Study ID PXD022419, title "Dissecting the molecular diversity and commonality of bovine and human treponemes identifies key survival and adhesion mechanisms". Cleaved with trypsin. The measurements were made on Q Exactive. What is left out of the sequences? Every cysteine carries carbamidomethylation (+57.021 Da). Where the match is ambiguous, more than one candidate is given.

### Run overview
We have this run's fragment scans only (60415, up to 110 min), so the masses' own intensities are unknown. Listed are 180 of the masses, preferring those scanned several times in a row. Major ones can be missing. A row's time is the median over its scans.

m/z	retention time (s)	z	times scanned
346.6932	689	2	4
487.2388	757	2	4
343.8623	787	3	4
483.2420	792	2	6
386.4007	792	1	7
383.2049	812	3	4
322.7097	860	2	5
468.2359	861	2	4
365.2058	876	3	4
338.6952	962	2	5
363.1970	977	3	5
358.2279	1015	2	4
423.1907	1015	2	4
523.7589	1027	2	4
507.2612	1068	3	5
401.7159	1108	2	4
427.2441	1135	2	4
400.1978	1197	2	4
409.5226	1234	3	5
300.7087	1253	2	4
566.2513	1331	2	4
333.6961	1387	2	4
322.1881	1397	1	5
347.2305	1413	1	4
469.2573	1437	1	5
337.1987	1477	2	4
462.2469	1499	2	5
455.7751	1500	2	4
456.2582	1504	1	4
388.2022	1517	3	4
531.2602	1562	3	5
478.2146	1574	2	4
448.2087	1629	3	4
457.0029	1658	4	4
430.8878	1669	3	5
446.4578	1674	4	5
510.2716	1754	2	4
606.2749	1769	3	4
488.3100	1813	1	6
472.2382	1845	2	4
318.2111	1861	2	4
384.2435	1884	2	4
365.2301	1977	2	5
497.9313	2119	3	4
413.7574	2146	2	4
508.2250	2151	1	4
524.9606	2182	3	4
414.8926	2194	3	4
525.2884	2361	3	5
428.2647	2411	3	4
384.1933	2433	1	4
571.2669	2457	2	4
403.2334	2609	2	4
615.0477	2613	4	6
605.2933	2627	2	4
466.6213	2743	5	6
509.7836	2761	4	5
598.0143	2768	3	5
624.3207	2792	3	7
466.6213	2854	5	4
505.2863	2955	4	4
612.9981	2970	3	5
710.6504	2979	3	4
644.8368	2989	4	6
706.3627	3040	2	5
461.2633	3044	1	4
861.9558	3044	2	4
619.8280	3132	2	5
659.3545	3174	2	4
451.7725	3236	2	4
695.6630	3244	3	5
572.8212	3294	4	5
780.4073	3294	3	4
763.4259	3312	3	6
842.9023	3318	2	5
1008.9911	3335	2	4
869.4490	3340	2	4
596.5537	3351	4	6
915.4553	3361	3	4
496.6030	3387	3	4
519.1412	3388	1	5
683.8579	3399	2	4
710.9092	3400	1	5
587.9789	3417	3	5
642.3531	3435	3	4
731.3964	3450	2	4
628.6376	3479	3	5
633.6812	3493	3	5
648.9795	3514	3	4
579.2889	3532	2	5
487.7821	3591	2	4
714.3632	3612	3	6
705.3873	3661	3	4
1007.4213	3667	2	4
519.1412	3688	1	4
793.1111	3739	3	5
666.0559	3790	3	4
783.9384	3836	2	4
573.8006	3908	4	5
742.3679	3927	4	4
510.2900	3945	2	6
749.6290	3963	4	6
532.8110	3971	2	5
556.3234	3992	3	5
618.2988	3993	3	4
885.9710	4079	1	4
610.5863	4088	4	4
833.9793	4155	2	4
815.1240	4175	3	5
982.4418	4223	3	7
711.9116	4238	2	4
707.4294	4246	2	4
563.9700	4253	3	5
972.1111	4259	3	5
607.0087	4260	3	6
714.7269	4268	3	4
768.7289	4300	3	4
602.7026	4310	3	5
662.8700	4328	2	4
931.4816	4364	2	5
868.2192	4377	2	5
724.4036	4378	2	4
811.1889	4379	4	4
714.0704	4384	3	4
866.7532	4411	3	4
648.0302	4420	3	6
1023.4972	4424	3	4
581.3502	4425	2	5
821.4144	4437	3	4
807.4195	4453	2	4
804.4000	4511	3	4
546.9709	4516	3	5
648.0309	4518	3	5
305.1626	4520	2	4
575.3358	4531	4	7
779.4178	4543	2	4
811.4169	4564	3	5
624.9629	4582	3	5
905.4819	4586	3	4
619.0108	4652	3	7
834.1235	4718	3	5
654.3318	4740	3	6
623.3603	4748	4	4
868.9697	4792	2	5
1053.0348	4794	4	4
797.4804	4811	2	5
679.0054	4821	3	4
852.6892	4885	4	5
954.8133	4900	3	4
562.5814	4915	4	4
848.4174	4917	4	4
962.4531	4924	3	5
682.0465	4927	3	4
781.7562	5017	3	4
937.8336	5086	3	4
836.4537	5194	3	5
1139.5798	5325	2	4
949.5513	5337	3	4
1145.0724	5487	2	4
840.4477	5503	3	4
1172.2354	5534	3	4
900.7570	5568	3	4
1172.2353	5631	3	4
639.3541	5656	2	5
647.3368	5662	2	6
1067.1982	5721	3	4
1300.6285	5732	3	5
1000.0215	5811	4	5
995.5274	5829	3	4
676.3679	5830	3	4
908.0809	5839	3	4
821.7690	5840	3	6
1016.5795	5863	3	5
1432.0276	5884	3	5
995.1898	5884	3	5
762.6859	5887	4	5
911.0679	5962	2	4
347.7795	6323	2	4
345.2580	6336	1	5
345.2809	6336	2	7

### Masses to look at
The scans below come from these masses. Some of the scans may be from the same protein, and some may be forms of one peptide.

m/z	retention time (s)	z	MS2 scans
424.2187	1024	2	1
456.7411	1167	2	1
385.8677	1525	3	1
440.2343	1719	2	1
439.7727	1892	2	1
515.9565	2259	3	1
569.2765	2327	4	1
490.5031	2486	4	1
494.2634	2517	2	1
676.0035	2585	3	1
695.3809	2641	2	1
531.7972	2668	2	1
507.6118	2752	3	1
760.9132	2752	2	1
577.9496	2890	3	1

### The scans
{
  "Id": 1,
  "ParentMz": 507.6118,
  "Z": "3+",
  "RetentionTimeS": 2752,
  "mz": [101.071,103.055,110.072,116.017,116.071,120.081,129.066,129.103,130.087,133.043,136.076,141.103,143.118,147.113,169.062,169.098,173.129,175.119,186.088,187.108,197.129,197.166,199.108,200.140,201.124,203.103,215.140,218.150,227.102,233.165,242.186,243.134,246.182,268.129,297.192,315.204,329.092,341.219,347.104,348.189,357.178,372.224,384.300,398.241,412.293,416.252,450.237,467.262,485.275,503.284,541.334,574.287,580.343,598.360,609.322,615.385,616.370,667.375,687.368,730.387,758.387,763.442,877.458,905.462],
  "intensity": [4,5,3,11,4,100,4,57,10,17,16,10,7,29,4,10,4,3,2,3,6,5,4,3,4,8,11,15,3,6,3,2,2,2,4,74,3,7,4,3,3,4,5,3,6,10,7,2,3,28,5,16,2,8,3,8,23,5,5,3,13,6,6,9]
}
Fragment matches: 120.081 is imm. F | 315.204 is y3 | 129.103 is y1-H2O | 147.113 is y1 | 503.284 is y5 | 616.370 is y6 | 133.043 is imm. C(cam) | 218.150 is y2 | 758.387 is b7 | 215.140 is int(IE-CO) | 169.098 is int(PA) | 416.252 is y4 | 130.087 is y1-NH3 | 141.103 is b3-H2O^2+ | 905.462 is b8 | 598.360 is b6 | 412.293 is b4 | 763.442 is y7 | 877.458 is a8 | 541.334 is b5 | 384.300 is a4 | 199.108 is int(TP) | 201.124 is y2-NH3 | 347.104 is int(EGC) | 297.192 is y3-H2O | 329.092 is int(EGC-H2O) | 242.186 is b2 | 398.241 is y4-H2O | 357.178 is int(GIEG) | 200.140 is y2-H2O | 485.275 is y5-H2O | 580.343 is b6-H2O | 243.134 is int(IE)
Assignment: KLGIEGCFLSTPAK
Probability correct: 99%

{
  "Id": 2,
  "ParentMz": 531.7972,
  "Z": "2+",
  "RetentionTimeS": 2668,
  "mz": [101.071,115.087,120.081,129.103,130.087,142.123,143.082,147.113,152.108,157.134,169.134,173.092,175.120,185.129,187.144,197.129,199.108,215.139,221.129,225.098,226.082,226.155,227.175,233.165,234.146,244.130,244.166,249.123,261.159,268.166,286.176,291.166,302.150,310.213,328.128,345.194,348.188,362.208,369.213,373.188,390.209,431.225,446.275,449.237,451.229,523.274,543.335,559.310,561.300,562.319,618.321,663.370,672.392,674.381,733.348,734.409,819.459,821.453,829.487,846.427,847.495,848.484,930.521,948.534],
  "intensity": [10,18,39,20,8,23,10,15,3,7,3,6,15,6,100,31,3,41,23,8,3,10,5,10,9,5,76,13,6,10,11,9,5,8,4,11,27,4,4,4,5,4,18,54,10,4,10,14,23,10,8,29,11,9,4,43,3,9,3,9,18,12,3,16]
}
Fragment matches: 244.166 is y2 | 120.081 is imm. F | 129.103 is y1-H2O | 115.087 is a2 | 147.113 is y1 | 559.310 is y5 | 672.392 is y6 | 226.155 is y2-H2O | 143.082 is b2 | 130.087 is y1-NH3 | 244.130 is b3 | 362.208 is int(TFI) | 373.188 is b4-H2O | 819.459 is y7
Assignment: AATFILSDPK
Probability correct: 99%
Probably co-isolated: ITLATITGGSK [z=2] - 215.139 is b2 | 234.146 is y2 | 291.166 is y3 | 348.188 is y4 | 449.237 is y5 | 562.319 is y6 | 663.370 is y7 | 734.409 is y8 | 847.495 is y9 | 948.534 is y10

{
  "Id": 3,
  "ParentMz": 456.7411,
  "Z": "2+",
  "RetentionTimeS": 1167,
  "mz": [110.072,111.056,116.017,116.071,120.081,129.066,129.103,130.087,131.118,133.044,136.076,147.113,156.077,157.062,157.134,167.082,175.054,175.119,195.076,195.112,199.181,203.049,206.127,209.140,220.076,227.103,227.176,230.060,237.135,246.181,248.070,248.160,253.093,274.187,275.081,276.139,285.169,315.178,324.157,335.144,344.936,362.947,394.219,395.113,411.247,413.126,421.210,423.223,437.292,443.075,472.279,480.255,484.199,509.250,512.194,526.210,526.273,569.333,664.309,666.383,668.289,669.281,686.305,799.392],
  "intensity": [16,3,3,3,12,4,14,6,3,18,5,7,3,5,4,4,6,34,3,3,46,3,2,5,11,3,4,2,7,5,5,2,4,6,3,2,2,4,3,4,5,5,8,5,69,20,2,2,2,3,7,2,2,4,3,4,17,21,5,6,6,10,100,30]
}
Fragment matches: 686.305 is y5 | 411.247 is y3 | 199.181 is a2 | 175.119 is y1 | 799.392 is y6 | 413.126 is int(CDH) | 133.044 is imm. C(cam) | 526.273 is y4 | 110.072 is imm. H | 669.281 is y5-NH3 | 394.219 is y3-NH3 | 237.135 is int(HV) | 274.187 is y2 | 668.289 is y5-H2O | 209.140 is int(HV-CO) | 253.093 is int(DH) | 509.250 is y4-NH3 | 335.144 is y5-NH3^2+ | 227.176 is b2 | 526.210 is int(ICDH) | 512.194 is int(CDHV)
Assignment: IICDHVR
Probability correct: 99%

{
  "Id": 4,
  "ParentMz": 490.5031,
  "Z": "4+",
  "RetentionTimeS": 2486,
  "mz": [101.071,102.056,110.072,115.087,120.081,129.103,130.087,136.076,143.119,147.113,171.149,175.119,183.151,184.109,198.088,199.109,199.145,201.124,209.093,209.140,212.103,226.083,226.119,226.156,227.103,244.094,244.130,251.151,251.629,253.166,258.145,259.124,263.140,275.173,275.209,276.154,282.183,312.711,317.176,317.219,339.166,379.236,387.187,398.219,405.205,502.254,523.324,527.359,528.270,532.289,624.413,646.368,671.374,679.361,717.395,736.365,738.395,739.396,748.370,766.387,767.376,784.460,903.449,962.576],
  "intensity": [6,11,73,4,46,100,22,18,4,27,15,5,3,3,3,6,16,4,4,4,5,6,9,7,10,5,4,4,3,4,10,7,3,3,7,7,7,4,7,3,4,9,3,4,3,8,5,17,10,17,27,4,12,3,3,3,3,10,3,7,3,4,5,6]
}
Fragment matches: 129.103 is y1-H2O | 110.072 is imm. H | 120.081 is imm. F | 147.113 is y1 | 130.087 is y1-NH3 | 532.289 is b4 | 102.056 is imm. E | 258.145 is y2-H2O | 502.254 is y4 | 766.387 is b6 | 259.124 is y2-NH3 | 276.154 is y2 | 903.449 is b7 | 253.166 is b2-NH3 | 679.361 is b5 | 251.629 is y4^2+ | 748.370 is b6-H2O | 387.187 is y3-H2O | 738.395 is a6 | 405.205 is y3
Assignment: LRFDFSHPKPMTPEEK
Probability correct: 99%

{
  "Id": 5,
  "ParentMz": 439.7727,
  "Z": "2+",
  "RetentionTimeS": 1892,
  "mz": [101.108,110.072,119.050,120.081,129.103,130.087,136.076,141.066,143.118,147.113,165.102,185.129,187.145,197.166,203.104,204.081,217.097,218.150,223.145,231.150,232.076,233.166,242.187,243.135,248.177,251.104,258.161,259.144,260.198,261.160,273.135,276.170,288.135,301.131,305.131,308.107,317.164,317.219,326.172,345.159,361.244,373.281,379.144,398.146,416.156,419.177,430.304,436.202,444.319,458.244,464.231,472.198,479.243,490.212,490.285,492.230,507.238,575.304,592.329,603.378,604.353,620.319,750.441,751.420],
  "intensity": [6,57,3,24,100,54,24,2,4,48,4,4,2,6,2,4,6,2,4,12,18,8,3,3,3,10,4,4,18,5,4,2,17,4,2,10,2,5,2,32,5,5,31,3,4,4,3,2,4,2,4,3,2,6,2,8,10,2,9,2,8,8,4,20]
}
Fragment matches: 129.103 is y1-H2O | 130.087 is y1-NH3 | 147.113 is y1 | 120.081 is imm. F | 260.198 is y2 | 101.108 is a1 | 361.244 is y3 | 750.441 is y6 | 259.144 is b2-NH3 | 258.161 is b2-H2O | 242.187 is y2-H2O | 248.177 is a2 | 490.285 is y4 | 276.170 is b2 | 603.378 is y5
Assignment: KFLETLK
Probability correct: 99%
Probably co-isolated: KFCALLK [z=2] - 373.281 is y3 | 436.202 is b3 | 444.319 is y4 | 507.238 is b4 | 604.353 is y5 | 620.319 is b5 | 751.420 is y6

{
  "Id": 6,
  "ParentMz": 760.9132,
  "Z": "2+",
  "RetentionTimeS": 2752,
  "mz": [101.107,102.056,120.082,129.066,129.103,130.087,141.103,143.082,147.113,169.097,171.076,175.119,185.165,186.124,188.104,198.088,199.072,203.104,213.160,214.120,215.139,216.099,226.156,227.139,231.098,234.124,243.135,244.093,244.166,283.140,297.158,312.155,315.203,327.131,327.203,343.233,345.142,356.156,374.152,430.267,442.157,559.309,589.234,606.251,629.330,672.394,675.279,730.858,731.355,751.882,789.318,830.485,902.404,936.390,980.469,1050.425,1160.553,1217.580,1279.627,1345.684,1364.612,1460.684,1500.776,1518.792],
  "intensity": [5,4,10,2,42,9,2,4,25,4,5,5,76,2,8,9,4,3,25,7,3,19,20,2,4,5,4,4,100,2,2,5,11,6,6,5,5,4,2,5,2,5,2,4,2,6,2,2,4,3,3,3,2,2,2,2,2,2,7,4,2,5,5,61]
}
Fragment matches: 244.166 is y2 | 129.103 is y1-H2O | 147.113 is y1 | 226.156 is y2-H2O | 315.203 is y3 | 120.082 is imm. F | 130.087 is y1-NH3 | 1279.627 is y12 | 101.107 is a1 | 102.056 is imm. E | 980.469 is y9 | 227.139 is y2-NH3
Assignment: KLGIEGCFLSTAPK
Probability correct: 40%
Not ruled out: KLGIEGCFLSTPAK 30%; something unlisted 30%
These differ by one swap of neighbours.

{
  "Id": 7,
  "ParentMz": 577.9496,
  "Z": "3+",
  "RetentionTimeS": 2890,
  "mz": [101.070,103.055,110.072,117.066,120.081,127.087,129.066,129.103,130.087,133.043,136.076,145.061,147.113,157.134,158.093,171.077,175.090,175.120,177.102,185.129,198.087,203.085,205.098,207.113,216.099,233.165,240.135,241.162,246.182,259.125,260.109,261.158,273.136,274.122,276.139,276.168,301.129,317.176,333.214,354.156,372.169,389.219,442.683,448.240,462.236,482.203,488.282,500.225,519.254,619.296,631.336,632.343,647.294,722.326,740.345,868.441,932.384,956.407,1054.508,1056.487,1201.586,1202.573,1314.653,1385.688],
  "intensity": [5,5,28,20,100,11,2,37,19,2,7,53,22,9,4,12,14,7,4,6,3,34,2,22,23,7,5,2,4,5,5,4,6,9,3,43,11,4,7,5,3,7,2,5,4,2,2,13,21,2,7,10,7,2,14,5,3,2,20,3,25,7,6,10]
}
Fragment matches: 120.081 is imm. F | 145.061 is b2 | 129.103 is y1-H2O | 203.085 is int(AM) | 1201.586 is y10 | 216.099 is b3 | 147.113 is y1 | 117.066 is a2 | 1054.508 is y9 | 130.087 is y1-NH3 | 175.090 is int(AM-CO) | 740.345 is y6 | 1385.688 is y12 | 274.122 is int(AMA) | 157.134 is int(AL-CO) | 136.076 is imm. Y | 233.165 is int(LF-CO) | 389.219 is int(ALFG) | 333.214 is y3 | 1314.653 is y11 | 185.129 is int(AL) | 868.441 is y7 | 101.070 is int(GA-CO) | 448.240 is y4 | 260.109 is int(GAM) | 246.182 is y2 | 462.236 is int(FGEK) | 261.158 is int(LF) | 177.102 is int(FG-CO) | 198.087 is b3-H2O | 129.066 is int(GA) | 205.098 is int(FG)
Assignment: SGAMALFGEKYEDSVK
Probability correct: 99%
Probably co-isolated: HYAQFESSFLGADTR [z=3] - 175.120 is y1 | 276.168 is y2 | 301.129 is b2 | 372.169 is b3 | 500.225 is b4 | 519.254 is y5 | 647.294 is b5

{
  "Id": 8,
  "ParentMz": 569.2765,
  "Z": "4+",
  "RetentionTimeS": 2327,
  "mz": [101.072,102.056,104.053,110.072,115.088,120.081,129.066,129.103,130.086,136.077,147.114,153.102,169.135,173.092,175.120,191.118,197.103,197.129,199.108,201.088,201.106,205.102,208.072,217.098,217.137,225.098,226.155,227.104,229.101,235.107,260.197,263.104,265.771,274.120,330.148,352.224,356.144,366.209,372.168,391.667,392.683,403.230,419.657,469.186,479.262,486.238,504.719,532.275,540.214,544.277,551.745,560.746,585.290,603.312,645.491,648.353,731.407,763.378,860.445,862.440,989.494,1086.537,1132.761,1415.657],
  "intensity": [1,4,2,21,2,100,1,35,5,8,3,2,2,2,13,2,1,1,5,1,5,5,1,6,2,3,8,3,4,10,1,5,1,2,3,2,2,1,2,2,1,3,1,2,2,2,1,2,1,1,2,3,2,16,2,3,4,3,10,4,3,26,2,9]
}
Fragment matches: 120.081 is imm. F | 1086.537 is y9 | 110.072 is imm. H | 603.312 is y5 | 175.120 is y1 | 235.107 is a2 | 860.445 is y7 | 226.155 is int(PK) | 263.104 is b2 | 199.108 is int(TP) | 201.106 is int(PM-CO) | 102.056 is imm. E | 731.407 is y6 | 229.101 is int(PM) | 227.104 is int(PE) | 225.098 is int(SH) | 330.148 is int(PMT) | 403.230 is y3 | 989.494 is y8 | 372.168 is int(FSH) | 173.092 is int(AE-CO) | 486.238 is y8-H2O^2+ | 532.275 is y4 | 356.144 is int(PEE) | 104.053 is imm. M | 197.103 is int(SH-CO) | 201.088 is int(AE) | 366.209 is y6^2+
Assignment: FDFSHPKPMTPEEKAEVER
Probability correct: 99%

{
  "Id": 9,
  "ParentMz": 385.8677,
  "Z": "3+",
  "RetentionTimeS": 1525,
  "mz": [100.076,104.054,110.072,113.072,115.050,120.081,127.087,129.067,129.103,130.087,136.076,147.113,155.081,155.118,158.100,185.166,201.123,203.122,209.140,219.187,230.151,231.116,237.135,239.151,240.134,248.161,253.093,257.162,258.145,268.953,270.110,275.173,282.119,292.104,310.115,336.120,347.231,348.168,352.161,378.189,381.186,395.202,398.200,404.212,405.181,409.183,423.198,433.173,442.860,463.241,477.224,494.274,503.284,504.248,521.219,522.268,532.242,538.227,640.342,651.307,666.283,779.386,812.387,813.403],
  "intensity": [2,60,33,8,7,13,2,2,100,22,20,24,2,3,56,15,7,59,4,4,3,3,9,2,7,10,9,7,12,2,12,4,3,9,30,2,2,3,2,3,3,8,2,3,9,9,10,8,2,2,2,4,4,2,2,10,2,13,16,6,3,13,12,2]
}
Fragment matches: 129.103 is y1-H2O | 104.054 is imm. M | 203.122 is a2 | 110.072 is imm. H | 310.115 is int(GDH) | 147.113 is y1 | 130.087 is y1-NH3 | 640.342 is y5 | 258.145 is y2-NH3 | 812.387 is y7 | 423.198 is int(LGDH) | 409.183 is int(GDHV) | 257.162 is y2-H2O | 503.284 is y4 | 275.173 is y2 | 404.212 is y3 | 378.189 is y6^2+ | 231.116 is b2 | 352.161 is int(DHV) | 463.241 is y8^2+
Assignment: MVLGDHVEQK
Probability correct: 99%

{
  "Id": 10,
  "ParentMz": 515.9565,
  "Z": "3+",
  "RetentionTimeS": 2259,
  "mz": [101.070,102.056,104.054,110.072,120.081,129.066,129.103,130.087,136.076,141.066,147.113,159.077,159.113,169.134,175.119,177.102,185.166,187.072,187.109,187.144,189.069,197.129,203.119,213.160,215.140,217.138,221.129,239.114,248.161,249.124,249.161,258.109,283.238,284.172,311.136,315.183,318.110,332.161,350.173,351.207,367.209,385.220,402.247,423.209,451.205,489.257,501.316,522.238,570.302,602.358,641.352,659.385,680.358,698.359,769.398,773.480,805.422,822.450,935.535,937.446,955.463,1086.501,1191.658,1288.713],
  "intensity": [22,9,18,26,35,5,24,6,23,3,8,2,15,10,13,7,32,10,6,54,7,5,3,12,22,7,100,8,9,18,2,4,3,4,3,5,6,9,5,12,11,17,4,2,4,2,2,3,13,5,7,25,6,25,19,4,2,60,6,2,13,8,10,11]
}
Fragment matches: 136.076 is imm. Y | 159.113 is a2 | 175.119 is y1 | 1288.713 is y12 | 1191.658 is y11 | 187.109 is b2
Assignment: SVAPSNVGAGYVLRR
Probability correct: 90%
Probably co-isolated: TFTLMGEAGAGQHTK [z=3] - 147.113 is y1 | 248.161 is y2 | 249.124 is b2 | 350.173 is b3 | 385.220 is y3 | 570.302 is y5 | 698.359 is y7 | 769.398 is y8 | 955.463 is y10 | 1086.501 is y11

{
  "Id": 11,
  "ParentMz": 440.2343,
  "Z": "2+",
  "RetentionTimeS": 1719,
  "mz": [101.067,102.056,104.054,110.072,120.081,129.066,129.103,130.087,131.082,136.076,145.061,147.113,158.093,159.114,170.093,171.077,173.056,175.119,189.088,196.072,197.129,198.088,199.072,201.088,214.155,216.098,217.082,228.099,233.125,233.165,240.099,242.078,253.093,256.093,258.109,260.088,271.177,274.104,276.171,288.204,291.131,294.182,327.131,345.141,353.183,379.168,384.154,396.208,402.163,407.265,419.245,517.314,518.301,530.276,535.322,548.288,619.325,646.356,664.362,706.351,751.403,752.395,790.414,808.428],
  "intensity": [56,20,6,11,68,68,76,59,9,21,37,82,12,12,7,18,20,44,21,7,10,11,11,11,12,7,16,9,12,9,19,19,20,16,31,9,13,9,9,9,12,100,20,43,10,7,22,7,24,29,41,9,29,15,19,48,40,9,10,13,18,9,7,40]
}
Fragment matches: 294.182 is y2 | 147.113 is y1 | 129.103 is y1-H2O | 120.081 is imm. F | 129.066 is b2 | 130.087 is y1-NH3 | 345.141 is b4 | 808.428 is y7 | 145.061 is int(GS) | 258.109 is int(EQ) | 518.301 is y4-NH3 | 407.265 is y3 | 402.163 is int(GSEQ) | 189.088 is int(SE-CO) | 327.131 is b4-H2O | 102.056 is imm. E | 240.099 is int(EQ-H2O) | 535.322 is y4 | 751.403 is y6 | 217.082 is int(SE) | 256.093 is int(GSE-H2O) | 199.072 is int(SE-H2O) | 198.088 is b3-H2O | 664.362 is y5 | 646.356 is y5-H2O | 276.171 is y2-H2O | 274.104 is int(GSE) | 517.314 is y4-H2O | 790.414 is y7-H2O | 396.208 is y7-NH3^2+ | 216.098 is b3
Assignment: AGSEQIFK
Probability correct: 99%
Probably co-isolated: DGSAEMLR [z=2] - 173.056 is b2 | 175.119 is y1 | 260.088 is b3 | 288.204 is y2 | 419.245 is y3 | 548.288 is y4 | 619.325 is y5

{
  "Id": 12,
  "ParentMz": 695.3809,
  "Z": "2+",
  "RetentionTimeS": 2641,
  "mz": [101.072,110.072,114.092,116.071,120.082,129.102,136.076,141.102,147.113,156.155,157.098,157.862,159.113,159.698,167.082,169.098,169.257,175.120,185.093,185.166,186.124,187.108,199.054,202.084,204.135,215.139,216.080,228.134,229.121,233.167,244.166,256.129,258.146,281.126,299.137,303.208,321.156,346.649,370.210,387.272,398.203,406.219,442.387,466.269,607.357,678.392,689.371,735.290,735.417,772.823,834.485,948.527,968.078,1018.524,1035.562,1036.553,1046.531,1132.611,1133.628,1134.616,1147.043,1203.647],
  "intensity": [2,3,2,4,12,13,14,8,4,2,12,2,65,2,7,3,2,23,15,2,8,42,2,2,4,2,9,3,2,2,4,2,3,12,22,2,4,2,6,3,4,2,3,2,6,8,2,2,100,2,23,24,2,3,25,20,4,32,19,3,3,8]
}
Compared with scan 10, this peptide measures about 156.10 Da lighter. Shared peaks include scan 10's b2 and y1. Shifted by that mass: that scan's y11 to 1035.562 (y10 here), y12 to 1132.611 (y11 here).
Fragment matches: 735.417 is y7 | 159.113 is a2 | 187.108 is b2 | 1132.611 is y11 | 1035.562 is y10 | 948.527 is y9 | 834.485 is y8 | 175.120 is y1 | 299.137 is int(PSN) | 185.093 is int(PS) | 136.076 is imm. Y | 129.102 is int(VG-CO) | 157.098 is int(VG) | 281.126 is int(PSN-H2O) | 678.392 is y6 | 1203.647 is y12 | 167.082 is int(PS-H2O) | 607.357 is y5 | 398.203 is int(PSNV) | 1018.524 is y10-NH3 | 258.146 is b3 | 169.098 is b2-H2O | 387.272 is y3 | 228.134 is int(VGA) | 256.129 is int(APS) | 202.084 is int(SN)
Assignment: SVAPSNVGAGYVLR
Probability correct: 99%

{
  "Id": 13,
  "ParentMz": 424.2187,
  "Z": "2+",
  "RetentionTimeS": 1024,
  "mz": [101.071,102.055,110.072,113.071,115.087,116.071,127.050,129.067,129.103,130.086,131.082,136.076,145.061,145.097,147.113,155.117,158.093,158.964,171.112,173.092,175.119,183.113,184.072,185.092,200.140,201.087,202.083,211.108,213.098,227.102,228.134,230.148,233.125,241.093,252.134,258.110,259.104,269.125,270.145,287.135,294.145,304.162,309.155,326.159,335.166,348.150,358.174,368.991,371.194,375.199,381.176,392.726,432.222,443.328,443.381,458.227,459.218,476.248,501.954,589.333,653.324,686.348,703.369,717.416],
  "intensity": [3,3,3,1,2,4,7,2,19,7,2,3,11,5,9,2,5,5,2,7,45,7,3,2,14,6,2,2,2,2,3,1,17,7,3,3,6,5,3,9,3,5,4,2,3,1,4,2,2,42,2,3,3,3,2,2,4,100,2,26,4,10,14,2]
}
Fragment matches: 476.248 is y4 | 175.119 is y1 | 375.199 is y3 | 589.333 is y5 | 703.369 is y6 | 200.140 is int(NI-CO) | 145.061 is b2 | 686.348 is y6-NH3 | 287.135 is y2-NH3 | 173.092 is int(TA) | 241.093 is b3-H2O | 127.050 is b2-H2O | 259.104 is b3 | 201.087 is int(AE) | 304.162 is y2 | 158.093 is y1-NH3 | 145.097 is int(TA-CO) | 459.218 is y4-NH3 | 358.174 is y3-NH3 | 184.072 is int(SN-H2O) | 102.055 is imm. E | 228.134 is int(NI) | 202.083 is int(SN)
Assignment: GSNITAER
Probability correct: 99%

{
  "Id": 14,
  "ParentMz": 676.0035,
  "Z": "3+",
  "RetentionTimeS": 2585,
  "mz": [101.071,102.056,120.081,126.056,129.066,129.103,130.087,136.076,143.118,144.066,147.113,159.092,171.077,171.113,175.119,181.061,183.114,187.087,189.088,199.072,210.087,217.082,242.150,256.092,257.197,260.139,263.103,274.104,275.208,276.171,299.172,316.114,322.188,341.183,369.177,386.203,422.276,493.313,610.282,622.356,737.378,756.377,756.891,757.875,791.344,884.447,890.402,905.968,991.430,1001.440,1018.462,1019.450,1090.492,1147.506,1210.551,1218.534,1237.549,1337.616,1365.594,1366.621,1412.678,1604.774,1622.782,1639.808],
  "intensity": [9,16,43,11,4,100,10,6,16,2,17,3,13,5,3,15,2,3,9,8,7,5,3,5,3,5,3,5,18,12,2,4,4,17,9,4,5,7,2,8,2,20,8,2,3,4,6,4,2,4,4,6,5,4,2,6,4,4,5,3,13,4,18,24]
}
Fragment matches: 129.103 is y1-H2O | 120.081 is imm. F | 1639.808 is y13 | 756.377 is y12^2+ | 275.208 is y2 | 1622.782 is y13-NH3 | 147.113 is y1 | 102.056 is a1 | 143.118 is int(GL-CO) | 1412.678 is y11 | 276.171 is int(FK) | 130.087 is y1-NH3 | 101.071 is imm. Q | 189.088 is a2 | 369.177 is b4-H2O | 199.072 is b2-H2O | 622.356 is y5 | 493.313 is y4 | 274.104 is b3 | 422.276 is y3 | 171.113 is int(GL) | 217.082 is b2 | 256.092 is b3-H2O | 386.203 is int(SGLQ) | 316.114 is int(DEA) | 257.197 is y2-H2O | 242.150 is int(LQ) | 263.103 is int(FD) | 737.378 is y6 | 299.172 is int(GLQ)
Assignment: ESGLQVNREEFDEAFKK
Probability correct: 99%

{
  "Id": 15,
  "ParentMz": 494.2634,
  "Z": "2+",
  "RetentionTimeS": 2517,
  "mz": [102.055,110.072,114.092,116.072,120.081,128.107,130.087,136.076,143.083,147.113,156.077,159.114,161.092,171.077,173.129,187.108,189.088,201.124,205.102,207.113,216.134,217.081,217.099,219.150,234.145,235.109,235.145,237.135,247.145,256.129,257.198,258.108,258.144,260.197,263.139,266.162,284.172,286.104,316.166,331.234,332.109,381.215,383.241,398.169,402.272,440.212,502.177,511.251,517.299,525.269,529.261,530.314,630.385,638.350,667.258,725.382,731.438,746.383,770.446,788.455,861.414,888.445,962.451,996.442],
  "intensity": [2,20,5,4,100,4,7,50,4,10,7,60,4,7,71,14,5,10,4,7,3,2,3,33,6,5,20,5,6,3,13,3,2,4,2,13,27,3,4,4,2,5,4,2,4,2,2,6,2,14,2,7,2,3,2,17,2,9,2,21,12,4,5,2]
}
Fragment matches: 120.081 is imm. F | 136.076 is imm. Y | 235.145 is a2 | 725.382 is y7 | 525.269 is y5 | 147.113 is y1 | 130.087 is y1-NH3 | 234.145 is y2 | 381.215 is y3 | 888.445 is y8 | 638.350 is y6 | 216.134 is y2-H2O | 263.139 is b2
Assignment: VYSIGSFSK
Probability correct: 99%
Probably co-isolated: SIGTIDAALK [z=2] - 201.124 is b2 | 258.144 is b3 | 260.197 is y2 | 331.234 is y3 | 402.272 is y4 | 517.299 is y5 | 630.385 is y6 | 788.455 is y8

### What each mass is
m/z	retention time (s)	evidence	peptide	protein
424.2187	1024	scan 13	GSNITAER	alaS
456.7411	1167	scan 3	IICDHVR	alaS
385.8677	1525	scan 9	MVLGDHVEQK	alaS
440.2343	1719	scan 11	AGSEQIFK	alaS
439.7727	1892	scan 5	KFLETLK	alaS
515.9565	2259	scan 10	SVAPSNVGAGYVLRR	alaS
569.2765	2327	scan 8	FDFSHPKPMTPEEKAEVER	alaS
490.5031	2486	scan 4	LRFDFSHPKPMTPEEK	alaS
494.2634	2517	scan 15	VYSIGSFSK	alaS
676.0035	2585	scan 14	ESGLQVNREEFDEAFKK	alaS
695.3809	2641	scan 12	SVAPSNVGAGYVLR	alaS
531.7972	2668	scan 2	AATFILSDPK	alaS
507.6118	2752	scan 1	KLGIEGCFLSTPAK	alaS
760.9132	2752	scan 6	KLGIEGCFLSTAPK (only a guess)	-
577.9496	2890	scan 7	SGAMALFGEKYEDSVK	alaS

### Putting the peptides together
- Scans 1, 2, 3, 4, 5, 7, 8, 9, 10, 11, 12, 13, 14 and 15: 14 peptides of Alanine--tRNA ligase (alaS, A0A0B7GYM9, Treponema phagedenis). These scans cover residues 282-313, 324-337, 367-373, 419-435, 442-449, 475-513 and 538-562 of its 600 residues.